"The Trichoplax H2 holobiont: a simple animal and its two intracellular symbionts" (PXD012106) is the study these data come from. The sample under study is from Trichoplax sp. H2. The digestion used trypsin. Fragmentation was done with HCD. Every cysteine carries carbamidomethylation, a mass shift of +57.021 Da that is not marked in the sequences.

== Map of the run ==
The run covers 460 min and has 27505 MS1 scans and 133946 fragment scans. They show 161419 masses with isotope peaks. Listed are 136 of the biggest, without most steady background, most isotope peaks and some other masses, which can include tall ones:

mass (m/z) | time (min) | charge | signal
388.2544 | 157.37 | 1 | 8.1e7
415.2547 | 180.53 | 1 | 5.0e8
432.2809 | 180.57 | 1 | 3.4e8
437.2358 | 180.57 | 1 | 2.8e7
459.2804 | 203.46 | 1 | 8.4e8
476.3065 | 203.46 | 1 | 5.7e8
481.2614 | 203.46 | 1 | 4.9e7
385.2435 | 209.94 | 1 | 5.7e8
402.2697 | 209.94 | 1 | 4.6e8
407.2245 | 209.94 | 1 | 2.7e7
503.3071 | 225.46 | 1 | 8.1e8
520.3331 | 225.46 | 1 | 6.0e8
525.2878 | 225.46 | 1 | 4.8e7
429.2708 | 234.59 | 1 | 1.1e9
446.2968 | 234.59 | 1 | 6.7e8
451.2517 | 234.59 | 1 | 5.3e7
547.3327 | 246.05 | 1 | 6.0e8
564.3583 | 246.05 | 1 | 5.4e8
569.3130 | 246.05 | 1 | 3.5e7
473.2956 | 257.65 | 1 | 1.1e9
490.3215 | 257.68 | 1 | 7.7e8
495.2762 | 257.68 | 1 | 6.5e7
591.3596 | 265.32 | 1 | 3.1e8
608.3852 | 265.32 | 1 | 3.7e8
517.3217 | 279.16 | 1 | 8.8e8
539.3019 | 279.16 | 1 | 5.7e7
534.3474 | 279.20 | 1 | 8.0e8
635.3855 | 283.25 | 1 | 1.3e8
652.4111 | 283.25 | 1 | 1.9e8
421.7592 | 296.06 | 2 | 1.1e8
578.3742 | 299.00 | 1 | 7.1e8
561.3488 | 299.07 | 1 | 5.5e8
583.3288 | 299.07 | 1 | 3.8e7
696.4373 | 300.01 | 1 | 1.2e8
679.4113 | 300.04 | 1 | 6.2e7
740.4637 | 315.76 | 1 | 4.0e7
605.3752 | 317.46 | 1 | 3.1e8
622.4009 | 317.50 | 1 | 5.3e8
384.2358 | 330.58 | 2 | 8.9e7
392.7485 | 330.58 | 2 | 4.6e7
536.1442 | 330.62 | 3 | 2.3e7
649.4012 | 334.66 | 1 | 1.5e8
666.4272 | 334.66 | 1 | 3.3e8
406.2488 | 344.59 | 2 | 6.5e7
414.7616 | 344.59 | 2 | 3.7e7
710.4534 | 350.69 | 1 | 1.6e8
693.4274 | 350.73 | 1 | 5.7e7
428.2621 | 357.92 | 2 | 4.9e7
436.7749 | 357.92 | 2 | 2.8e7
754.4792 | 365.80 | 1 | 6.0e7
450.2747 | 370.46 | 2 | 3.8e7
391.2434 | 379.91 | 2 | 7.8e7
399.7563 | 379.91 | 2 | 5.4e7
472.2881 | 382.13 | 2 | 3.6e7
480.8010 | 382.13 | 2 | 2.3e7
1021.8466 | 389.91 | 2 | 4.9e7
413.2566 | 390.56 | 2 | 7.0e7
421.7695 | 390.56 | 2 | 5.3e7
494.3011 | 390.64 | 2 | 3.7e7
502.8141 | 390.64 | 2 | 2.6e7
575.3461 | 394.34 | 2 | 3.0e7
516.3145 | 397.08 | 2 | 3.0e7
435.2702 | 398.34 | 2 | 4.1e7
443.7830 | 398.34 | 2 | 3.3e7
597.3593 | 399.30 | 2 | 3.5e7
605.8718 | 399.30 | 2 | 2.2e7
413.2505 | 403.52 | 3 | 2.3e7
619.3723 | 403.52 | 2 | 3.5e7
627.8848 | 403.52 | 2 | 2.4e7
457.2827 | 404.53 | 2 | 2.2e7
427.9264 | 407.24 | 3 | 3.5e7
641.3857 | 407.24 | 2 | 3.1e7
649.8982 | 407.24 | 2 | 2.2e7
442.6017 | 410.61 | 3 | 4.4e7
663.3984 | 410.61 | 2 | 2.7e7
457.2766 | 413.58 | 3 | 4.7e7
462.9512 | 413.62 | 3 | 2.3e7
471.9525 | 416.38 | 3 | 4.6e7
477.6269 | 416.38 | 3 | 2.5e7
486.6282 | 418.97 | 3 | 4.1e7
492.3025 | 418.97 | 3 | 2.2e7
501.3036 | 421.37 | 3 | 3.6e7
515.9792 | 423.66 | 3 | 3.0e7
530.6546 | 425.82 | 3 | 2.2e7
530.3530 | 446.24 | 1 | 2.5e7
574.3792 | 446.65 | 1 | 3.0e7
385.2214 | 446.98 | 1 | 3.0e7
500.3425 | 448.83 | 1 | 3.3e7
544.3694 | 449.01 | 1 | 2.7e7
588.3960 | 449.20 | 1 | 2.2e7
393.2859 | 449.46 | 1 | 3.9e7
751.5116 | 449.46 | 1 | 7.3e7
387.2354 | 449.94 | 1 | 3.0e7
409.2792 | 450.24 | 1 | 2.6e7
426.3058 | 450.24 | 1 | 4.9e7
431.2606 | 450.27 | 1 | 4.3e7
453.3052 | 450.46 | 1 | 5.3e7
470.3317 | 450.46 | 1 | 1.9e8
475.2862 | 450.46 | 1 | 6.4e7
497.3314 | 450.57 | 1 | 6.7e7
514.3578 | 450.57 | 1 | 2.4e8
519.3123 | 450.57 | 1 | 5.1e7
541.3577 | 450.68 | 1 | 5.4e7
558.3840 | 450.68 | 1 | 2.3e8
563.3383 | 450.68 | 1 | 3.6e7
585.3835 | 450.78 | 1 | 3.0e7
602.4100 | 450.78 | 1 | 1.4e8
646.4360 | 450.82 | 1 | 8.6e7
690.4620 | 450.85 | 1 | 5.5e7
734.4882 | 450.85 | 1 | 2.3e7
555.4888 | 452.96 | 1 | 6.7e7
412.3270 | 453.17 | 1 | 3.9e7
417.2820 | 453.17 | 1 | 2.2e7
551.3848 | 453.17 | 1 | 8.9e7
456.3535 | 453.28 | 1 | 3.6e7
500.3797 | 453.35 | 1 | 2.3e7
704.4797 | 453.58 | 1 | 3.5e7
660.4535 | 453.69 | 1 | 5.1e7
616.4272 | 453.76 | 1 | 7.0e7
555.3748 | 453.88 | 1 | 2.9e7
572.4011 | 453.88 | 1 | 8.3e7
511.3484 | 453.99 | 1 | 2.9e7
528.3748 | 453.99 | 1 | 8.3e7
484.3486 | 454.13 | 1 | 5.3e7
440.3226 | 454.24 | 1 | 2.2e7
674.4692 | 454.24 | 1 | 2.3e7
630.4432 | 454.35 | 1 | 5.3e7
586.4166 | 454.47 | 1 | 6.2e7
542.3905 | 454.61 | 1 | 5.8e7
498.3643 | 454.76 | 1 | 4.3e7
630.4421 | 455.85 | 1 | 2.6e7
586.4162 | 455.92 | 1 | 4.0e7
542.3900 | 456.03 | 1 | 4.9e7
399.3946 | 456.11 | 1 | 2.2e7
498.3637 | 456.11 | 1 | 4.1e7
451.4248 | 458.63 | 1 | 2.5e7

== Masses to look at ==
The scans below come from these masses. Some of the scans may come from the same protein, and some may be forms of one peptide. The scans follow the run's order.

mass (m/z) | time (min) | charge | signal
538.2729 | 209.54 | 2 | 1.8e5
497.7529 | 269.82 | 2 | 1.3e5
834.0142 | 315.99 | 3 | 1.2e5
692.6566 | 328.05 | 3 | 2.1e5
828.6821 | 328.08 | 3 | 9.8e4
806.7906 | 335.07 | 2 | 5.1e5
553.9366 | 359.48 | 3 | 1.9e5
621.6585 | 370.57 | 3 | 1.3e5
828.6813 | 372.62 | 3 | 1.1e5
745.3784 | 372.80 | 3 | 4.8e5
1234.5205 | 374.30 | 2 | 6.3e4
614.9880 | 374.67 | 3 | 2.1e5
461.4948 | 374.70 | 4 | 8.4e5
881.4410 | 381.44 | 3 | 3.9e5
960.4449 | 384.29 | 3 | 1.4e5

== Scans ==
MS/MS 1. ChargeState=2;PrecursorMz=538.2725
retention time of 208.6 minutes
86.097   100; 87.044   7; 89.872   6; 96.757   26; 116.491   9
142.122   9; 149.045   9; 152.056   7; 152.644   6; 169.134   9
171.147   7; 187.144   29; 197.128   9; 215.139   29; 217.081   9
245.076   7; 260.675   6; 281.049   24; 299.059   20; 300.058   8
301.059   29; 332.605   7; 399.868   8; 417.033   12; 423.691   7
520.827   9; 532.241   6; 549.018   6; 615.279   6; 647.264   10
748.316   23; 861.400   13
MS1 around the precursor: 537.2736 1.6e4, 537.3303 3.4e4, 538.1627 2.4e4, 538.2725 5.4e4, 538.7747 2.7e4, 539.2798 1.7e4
Sequence: not identified

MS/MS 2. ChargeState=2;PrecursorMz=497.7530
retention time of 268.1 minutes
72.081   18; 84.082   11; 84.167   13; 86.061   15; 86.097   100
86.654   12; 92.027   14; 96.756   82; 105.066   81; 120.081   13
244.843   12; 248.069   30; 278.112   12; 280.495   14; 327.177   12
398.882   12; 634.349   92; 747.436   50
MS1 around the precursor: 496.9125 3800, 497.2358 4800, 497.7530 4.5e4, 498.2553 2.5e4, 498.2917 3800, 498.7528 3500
Sequence: SCLGITSTR
Est. probability: 90%
Protein: Stereocilin LRR domain-containing protein (TRIADDRAFT_63672, B3RPN8, Trichoplax adhaerens)
Annotated peaks:
y6 634.349
y7 747.436
b2 248.069
imm L/I 86.097

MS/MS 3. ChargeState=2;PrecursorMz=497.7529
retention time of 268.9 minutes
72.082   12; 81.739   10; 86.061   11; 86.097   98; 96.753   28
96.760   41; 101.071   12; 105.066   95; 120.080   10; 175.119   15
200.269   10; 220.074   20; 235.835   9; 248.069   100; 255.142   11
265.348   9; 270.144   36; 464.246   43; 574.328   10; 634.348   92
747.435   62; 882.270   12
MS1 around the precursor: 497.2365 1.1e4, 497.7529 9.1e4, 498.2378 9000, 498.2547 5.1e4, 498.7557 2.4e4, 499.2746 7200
Same precursor as scan 2. Recurring here: that scan's b2, y6 and y7.
Sequence: SCLGITSTR
Est. probability: 99%
Protein: Stereocilin LRR domain-containing protein (TRIADDRAFT_63672, B3RPN8, Trichoplax adhaerens)
Annotated peaks:
y1 175.119
y4 464.246
y6 634.348
y7 747.435
b2 248.069
a2 220.074
imm L/I 86.097

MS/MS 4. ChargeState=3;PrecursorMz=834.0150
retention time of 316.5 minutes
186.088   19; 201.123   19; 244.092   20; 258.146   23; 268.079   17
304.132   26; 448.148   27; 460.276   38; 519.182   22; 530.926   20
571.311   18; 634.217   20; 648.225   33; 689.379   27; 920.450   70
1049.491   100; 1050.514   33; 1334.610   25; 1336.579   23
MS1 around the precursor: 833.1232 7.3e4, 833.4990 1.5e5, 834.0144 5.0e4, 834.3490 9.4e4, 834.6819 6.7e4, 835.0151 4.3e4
Sequence: NADM[+15.9949]AEDM[+15.9949]QQDAVECATQALEK
Est. probability: 90%
Protein: Dynein light chain (TRIADDRAFT_19810, B3RJW0, Trichoplax adhaerens)
Annotated peaks:
y4 460.276
y6 689.379
y8 920.450
y9 1049.491
y12 1334.610
b2 186.088
b4 448.148
b5 519.182
b6 648.225
y2-H2O 258.146
y5-NH3 571.311
int(QD) 244.092

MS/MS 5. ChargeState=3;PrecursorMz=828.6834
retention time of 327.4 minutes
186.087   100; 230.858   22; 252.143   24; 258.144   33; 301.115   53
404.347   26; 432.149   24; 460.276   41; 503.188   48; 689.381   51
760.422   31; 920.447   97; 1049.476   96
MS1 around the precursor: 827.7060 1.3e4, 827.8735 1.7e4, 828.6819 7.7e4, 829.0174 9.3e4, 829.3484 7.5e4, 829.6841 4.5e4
Compared with scan 4, this peptide measures about 15.99 Da lighter. The peaks in common include that scan's b2, y4, y6, y8 and y9. Moved by the same mass: scan 4's b4 to 432.149, b5 to 503.188.
Sequence: NADMAEDM[+15.9949]QQDAVECATQALEK
Est. probability: 85%
Protein: Dynein light chain (TRIADDRAFT_19810, B3RJW0, Trichoplax adhaerens)
Annotated peaks:
y4 460.276
y6 689.381
y7 760.422
y8 920.447
y9 1049.476
b2 186.087
b3 301.115
b4 432.149
b5 503.188
y2-H2O 258.144

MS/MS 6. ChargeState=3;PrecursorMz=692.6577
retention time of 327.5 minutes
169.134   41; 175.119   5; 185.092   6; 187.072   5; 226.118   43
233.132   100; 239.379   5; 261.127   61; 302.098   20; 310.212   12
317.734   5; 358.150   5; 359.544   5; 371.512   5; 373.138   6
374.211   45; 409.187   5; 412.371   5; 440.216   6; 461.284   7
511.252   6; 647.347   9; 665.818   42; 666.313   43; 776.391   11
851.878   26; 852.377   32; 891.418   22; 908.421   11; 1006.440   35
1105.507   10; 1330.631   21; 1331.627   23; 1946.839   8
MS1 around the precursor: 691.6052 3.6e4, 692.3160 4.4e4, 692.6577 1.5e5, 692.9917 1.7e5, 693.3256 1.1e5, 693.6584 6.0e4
Sequence: M[+15.9949]LLGEDAPQVDDEGEGKTR
Est. probability: 99%
Protein: Prolyl 4-hydroxylase alpha subunit Fe(2+) 2OG dioxygenase domain-containing protein (TRIADDRAFT_64016, B3RZK4, Trichoplax adhaerens)
Annotated peaks:
y1 175.119
y4 461.284
y6 647.347
y7 776.391
y8 891.418
y9 1006.440
y10 1105.507
y12 1330.631
y12++ 665.818
y16++ 851.878
y17++ 908.421
b2 261.127
b3 374.211
b3-CH4SO 310.212
a2 233.132
int(GE) 187.072
int(PQ) 226.118
int(GED) 302.098
int(GEDA) 373.138
int(PQVD) 440.216
y16++ M+1 852.377
y12 M+1 1331.627

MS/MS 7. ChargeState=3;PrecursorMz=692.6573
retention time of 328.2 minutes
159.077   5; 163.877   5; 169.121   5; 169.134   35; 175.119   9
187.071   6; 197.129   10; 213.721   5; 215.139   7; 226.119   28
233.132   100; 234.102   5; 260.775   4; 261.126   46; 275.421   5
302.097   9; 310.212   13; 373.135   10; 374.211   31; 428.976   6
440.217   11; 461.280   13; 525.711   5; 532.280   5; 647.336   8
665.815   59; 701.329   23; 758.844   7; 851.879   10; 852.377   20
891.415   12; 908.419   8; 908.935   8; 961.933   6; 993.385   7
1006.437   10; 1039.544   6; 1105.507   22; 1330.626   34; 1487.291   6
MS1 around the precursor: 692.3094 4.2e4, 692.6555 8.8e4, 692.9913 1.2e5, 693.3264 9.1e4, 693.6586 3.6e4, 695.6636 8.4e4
Same precursor as scan 6. Shared peaks include that scan's y4, y8, y9, y10, y12, y12++, y16++ and y17++.
Sequence: M[+15.9949]LLGEDAPQVDDEGEGKTR
Est. probability: 99%
Protein: Prolyl 4-hydroxylase alpha subunit Fe(2+) 2OG dioxygenase domain-containing protein (TRIADDRAFT_64016, B3RZK4, Trichoplax adhaerens)
Annotated peaks:
y1 175.119
y4 461.280
y8 891.415
y9 1006.437
y10 1105.507
y12 1330.626
y12++ 665.815
y13++ 701.329
y14++ 758.844
y16++ 851.879
y17++ 908.419
b2 261.126
b3 374.211
b2-CH4SO 197.129
b3-CH4SO 310.212
a2 233.132
int(GE-CO) 159.077
int(GE) 187.071
int(PQ) 226.119
int(GED) 302.097
int(GEDA) 373.135
y16++ M+1 852.377

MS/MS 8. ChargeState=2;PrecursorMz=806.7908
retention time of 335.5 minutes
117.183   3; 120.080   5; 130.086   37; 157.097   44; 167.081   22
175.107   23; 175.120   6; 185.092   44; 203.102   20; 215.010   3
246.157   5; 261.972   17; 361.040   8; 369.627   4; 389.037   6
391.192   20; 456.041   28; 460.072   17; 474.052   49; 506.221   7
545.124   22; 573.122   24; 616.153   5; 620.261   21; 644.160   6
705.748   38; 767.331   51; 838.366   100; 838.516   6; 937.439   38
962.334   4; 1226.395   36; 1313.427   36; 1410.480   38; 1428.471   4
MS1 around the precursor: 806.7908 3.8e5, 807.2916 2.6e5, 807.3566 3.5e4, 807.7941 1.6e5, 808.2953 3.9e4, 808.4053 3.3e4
Sequence: unidentified

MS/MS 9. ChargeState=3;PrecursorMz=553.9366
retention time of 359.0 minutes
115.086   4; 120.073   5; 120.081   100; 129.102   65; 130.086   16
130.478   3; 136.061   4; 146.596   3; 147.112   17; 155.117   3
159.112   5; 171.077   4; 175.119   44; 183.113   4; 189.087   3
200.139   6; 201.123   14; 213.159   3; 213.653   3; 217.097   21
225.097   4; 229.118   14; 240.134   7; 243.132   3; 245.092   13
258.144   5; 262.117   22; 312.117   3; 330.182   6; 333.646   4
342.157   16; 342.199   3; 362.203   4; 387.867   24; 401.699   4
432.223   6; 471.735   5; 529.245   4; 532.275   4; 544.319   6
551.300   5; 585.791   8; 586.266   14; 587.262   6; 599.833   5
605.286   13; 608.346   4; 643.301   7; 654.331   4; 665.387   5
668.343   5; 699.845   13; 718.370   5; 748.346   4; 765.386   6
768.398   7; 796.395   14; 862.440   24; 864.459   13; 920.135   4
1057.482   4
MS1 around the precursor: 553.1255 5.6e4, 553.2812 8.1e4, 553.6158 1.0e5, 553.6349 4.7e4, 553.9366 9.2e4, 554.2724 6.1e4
Sequence: FNIDLDSHLNESQK
Est. probability: 99%
Protein: GST N-terminal domain-containing protein (TRIADDRAFT_28706, B3S446, Trichoplax adhaerens)
Annotated peaks:
y1 147.112
y3 362.203
y5 605.286
y6 718.370
y8++ 471.735
y9 1057.482
y9++ 529.245
y10++ 585.791
y11++ 643.301
y12++ 699.845
b2 262.117
y1-H2O 129.102
y1-NH3 130.086
y2-NH3 258.144
b2-NH3 245.092
b13-H2O++ 748.346
int(IDL) 342.199
imm F 120.081

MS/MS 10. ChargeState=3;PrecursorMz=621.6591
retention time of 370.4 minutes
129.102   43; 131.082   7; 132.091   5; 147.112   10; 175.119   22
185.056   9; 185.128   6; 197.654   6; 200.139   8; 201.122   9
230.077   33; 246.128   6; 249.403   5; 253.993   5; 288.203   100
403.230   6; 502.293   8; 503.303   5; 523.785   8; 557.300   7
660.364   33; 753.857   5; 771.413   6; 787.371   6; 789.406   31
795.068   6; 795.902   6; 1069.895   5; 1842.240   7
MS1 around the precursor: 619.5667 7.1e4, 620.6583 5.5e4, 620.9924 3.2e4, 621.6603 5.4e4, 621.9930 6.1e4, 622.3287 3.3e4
Sequence: DNLKKDFNVESAVDIR
Est. probability: 90%
Protein: Thioredoxin domain-containing protein (TRIADDRAFT_60230, B3S7N1, Trichoplax adhaerens)
Annotated peaks:
y1 175.119
y2 288.203
y3 403.230
y4 502.293
y6 660.364
y7 789.406
b2 230.077

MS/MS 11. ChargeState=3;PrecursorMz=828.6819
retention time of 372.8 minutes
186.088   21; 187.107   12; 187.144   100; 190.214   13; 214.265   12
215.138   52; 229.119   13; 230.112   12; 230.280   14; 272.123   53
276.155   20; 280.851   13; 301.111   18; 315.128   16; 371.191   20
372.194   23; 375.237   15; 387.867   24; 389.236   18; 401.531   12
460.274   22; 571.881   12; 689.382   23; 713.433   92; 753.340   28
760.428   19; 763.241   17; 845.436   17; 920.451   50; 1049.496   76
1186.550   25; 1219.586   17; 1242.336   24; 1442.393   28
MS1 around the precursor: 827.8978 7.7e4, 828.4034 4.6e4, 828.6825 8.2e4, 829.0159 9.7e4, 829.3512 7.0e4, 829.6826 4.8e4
The same precursor as scan 5, but 45 min later. Recurring here: that scan's b2, b3, y4, y6, y7, y8 and y9.
Sequence: NADMAEDM[+15.9949]QQDAVECATQALEK
Est. probability: 50%
Could also be: NADM[+15.9949]AEDMQQDAVECATQALEK - 35%
Protein: Dynein light chain (TRIADDRAFT_19810, B3RJW0, Trichoplax adhaerens)
Annotated peaks under the best match:
y2 276.155
y3 389.236
y4 460.274
y6 689.382
y7 760.428
y8 920.451
y9 1049.496
y11 1219.586
b2 186.088
b3 301.111
y7-NH3++ 372.194
int(QDA) 315.128

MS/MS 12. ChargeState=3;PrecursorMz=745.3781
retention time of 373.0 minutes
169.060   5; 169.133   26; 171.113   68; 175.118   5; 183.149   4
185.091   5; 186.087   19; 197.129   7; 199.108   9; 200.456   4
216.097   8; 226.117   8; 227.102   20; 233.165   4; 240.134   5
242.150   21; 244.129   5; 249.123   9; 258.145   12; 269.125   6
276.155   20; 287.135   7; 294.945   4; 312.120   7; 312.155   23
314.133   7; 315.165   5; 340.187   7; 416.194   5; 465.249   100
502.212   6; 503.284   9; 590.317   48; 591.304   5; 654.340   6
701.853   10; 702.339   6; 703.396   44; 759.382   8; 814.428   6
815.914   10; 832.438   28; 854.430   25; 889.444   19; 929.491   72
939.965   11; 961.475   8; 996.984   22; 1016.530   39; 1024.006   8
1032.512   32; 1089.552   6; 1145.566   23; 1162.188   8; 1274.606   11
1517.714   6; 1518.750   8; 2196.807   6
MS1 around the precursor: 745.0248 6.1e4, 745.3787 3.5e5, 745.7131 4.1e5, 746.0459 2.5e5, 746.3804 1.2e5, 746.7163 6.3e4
Sequence: GIANTFIDKEESPEISNIEK
Est. probability: 99%
Protein: Thioredoxin domain-containing protein (TRIADDRAFT_60230, B3S7N1, Trichoplax adhaerens)
Annotated peaks:
y2 276.155
y4 503.284
y5 590.317
y6 703.396
y7 832.438
y8 929.491
y8++ 465.249
y9 1016.530
y10 1145.566
y11 1274.606
y13 1517.714
y13++ 759.382
y14++ 815.914
y15++ 889.444
y16++ 939.965
y17++ 996.984
y18++ 1032.512
b2 171.113
b3 242.150
b10 1089.552
b13++ 701.853
y2-H2O 258.145
y7-H2O 814.428
y18-NH3++ 1024.006
int(SP) 185.091
int(AN) 186.087
int(PE-CO) 199.108
int(NT) 216.097
int(PE) 227.102
int(DK) 244.129
int(TF) 249.123
int(ANT-H2O) 269.125
int(ANT) 287.135
int(ESP) 314.133
int(ISN) 315.165
int(PEI) 340.187
int(DKEE) 502.212
int(PEISNI) 654.340

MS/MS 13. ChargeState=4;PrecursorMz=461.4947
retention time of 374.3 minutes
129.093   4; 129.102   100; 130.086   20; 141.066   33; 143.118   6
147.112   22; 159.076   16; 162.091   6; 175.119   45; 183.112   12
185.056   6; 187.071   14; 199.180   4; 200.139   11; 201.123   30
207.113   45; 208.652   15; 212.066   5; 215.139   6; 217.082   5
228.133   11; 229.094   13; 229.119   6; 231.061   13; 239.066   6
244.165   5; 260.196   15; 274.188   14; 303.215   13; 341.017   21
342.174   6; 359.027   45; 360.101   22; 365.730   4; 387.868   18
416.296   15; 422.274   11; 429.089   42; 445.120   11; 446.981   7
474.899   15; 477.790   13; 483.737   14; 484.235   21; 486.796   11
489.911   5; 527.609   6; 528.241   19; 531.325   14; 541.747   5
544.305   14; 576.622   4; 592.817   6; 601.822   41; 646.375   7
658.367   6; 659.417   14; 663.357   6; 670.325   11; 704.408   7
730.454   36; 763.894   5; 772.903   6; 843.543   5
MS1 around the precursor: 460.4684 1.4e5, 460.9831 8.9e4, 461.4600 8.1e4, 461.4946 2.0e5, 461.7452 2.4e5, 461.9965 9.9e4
Sequence: ADINNIDDEIAKDIKR
Est. probability: 99%
Protein: Thioredoxin domain-containing protein (TRIADDRAFT_60230, B3S7N1, Trichoplax adhaerens)
Annotated peaks:
y1 175.119
y2 303.215
y3 416.296
y3++ 208.652
y4 531.325
y5 659.417
y6 730.454
y6++ 365.730
y7 843.543
y7++ 422.274
y8++ 486.796
y9++ 544.305
y10++ 601.822
y11++ 658.367
b2 187.071
b5 528.241
y3-NH3++ 200.139
y8-H2O++ 477.790
y10-H2O++ 592.817
y13-NH3++ 763.894
a2 159.076
int(INN) 342.174
int(DDE) 360.101

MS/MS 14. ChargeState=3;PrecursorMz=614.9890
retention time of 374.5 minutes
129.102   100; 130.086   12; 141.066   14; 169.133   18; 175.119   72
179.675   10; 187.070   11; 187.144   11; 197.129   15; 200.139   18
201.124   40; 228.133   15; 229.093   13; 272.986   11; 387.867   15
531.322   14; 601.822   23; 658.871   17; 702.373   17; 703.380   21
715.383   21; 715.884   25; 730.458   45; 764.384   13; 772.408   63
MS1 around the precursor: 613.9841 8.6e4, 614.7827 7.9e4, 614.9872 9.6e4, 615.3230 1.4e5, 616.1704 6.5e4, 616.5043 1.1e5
The same neutral mass as scan 13, at another charge and at about the same time. Recurring here: scan 13's b2, y1, y4, y6 and y10++.
Sequence: ADINNIDDEIAKDIKR
Est. probability: 90%
Protein: Thioredoxin domain-containing protein (TRIADDRAFT_60230, B3S7N1, Trichoplax adhaerens)
Annotated peaks:
y1 175.119
y4 531.322
y6 730.458
y10++ 601.822
y12++ 715.383
y13++ 772.408
b2 187.070
y3-NH3++ 200.139
int(IN) 228.133
int(NN) 229.093
y12++ M+1 715.884

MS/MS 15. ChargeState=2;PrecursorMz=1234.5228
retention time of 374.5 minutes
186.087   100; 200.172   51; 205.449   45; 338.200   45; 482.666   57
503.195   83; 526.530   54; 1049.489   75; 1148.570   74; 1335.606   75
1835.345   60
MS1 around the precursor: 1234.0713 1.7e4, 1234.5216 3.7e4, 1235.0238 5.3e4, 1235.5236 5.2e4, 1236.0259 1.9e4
Compared with scan 5, this peptide measures about 16.00 Da lighter. Shared peaks include scan 5's b2, b5 and y9.
Sequence: NADMAEDMQQDAVECATQALEK
Est. probability: 60%
Protein: Dynein light chain (TRIADDRAFT_19810, B3RJW0, Trichoplax adhaerens), if the peptide is right
Annotated peaks:
y9 1049.489
y10 1148.570
b2 186.087
b5 503.195

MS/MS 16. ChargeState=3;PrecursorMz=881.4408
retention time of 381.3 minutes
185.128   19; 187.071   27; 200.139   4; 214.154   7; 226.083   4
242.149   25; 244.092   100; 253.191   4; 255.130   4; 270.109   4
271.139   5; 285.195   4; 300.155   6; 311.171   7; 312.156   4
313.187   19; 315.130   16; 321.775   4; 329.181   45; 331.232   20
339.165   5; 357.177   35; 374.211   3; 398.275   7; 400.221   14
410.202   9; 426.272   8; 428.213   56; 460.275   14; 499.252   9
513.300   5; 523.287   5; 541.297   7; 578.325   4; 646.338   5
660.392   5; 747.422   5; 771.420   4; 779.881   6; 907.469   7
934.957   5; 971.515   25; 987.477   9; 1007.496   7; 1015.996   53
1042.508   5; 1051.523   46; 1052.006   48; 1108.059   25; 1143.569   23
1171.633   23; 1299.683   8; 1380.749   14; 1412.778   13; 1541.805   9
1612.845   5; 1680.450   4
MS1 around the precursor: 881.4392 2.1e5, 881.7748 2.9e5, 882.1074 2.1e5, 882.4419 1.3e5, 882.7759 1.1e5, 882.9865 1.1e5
Sequence: DAGIALAGCSNAELQSLSHSSIEAIK
Est. probability: 99%
Protein: Stereocilin LRR domain-containing protein (TRIADDRAFT_63672, B3RPN8, Trichoplax adhaerens)
Annotated peaks:
y3 331.232
y4 460.275
y6 660.392
y7 747.422
y7++ 374.211
y9 971.515
y11 1171.633
y12 1299.683
y13 1412.778
y14 1541.805
y14++ 771.420
y15 1612.845
y17++ 907.469
y18++ 987.477
y19++ 1015.996
y20++ 1051.523
y21++ 1108.059
y22++ 1143.569
b2 187.071
b3 244.092
b4 357.177
b5 428.213
b6 541.297
y19-NH3++ 1007.496
y20-H2O++ 1042.508
b3-H2O 226.083
b4-H2O 339.165
b5-H2O 410.202
b6-H2O 523.287
a4 329.181
a5 400.221
a6 513.300
int(IA) 185.128
int(LQ-CO) 214.154
int(LQ) 242.149
int(AGIA) 313.187
int(NAE) 315.130

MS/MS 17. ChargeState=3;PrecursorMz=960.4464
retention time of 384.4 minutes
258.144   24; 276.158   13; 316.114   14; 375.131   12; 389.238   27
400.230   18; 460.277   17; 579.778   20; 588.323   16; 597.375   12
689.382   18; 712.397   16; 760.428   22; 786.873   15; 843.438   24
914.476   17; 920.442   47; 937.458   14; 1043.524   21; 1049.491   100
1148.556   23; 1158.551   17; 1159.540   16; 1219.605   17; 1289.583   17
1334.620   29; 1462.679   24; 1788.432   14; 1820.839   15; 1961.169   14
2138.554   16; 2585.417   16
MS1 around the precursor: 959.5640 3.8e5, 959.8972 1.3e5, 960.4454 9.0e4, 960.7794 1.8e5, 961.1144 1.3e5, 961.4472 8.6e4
Against scan 4, the neutral mass is about 379.29 Da heavier. The peaks in common include scan 4's y4, y6, y8, y9 and y12.
Sequence: AVIKNADMAEDMQQDAVECATQALEK
Est. probability: 99%
Protein: Dynein light chain (TRIADDRAFT_19810, B3RJW0, Trichoplax adhaerens)
Annotated peaks:
y2 276.158
y3 389.238
y4 460.277
y6 689.382
y7 760.428
y8 920.442
y9 1049.491
y10 1148.556
y11 1219.605
y12 1334.620
y13 1462.679
b6 597.375
b7 712.397
b8 843.438
b9 914.476
b10 1043.524
b11 1158.551
b11++ 579.778
b12 1289.583
y2-H2O 258.144
y14-H2O++ 786.873
int(AED) 316.114
int(DMQ) 375.131

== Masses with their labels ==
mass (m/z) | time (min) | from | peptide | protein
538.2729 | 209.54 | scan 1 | no label | -
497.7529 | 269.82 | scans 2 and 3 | SCLGITSTR | Stereocilin LRR domain-containing protein (B3RPN8)
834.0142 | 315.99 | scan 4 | NADM[+15.9949]AEDM[+15.9949]QQDAVECATQALEK | Dynein light chain (B3RJW0)
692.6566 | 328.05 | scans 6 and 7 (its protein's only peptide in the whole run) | M[+15.9949]LLGEDAPQVDDEGEGKTR | Prolyl 4-hydroxylase alpha subunit Fe(2+) 2OG dioxygenase domain-containing protein (B3RZK4) (rests on one peptide)
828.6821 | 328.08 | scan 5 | NADMAEDM[+15.9949]QQDAVECATQALEK | Dynein light chain (B3RJW0)
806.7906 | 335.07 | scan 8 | no label | -
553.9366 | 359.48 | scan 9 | FNIDLDSHLNESQK | GST N-terminal domain-containing protein (B3S446)
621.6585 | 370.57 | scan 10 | DNLKKDFNVESAVDIR | Thioredoxin domain-containing protein (B3S7N1)
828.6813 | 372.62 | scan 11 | NADMAEDM[+15.9949]QQDAVECATQALEK (site uncertain) | Dynein light chain (B3RJW0)
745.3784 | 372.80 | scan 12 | GIANTFIDKEESPEISNIEK | Thioredoxin domain-containing protein (B3S7N1)
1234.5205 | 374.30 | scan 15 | NADMAEDMQQDAVECATQALEK (uncertain) | Dynein light chain (B3RJW0), if the peptide is right
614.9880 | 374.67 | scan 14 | ADINNIDDEIAKDIKR | Thioredoxin domain-containing protein (B3S7N1)
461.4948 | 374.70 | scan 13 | ADINNIDDEIAKDIKR | Thioredoxin domain-containing protein (B3S7N1)
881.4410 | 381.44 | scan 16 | DAGIALAGCSNAELQSLSHSSIEAIK | Stereocilin LRR domain-containing protein (B3RPN8)
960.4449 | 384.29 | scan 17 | AVIKNADMAEDMQQDAVECATQALEK | Dynein light chain (B3RJW0)

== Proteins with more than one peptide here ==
- Scans 2, 3 and 16: 2 peptides of Stereocilin LRR domain-containing protein (TRIADDRAFT_63672, B3RPN8, Trichoplax adhaerens). These scans cover residues 615-623 and 1042-1067 of its 1167 residues.
- Scans 4, 5, 11 and 17: 2 peptides of Dynein light chain (TRIADDRAFT_19810, B3RJW0, Trichoplax adhaerens). These scans cover residues 6-31 of its 89 residues. Scan 15 may belong here too.
- Scans 10, 12, 13 and 14: 3 peptides of Thioredoxin domain-containing protein (TRIADDRAFT_60230, B3S7N1, Trichoplax adhaerens). These scans cover residues 430-445, 765-784 and 826-841 of its 929 residues.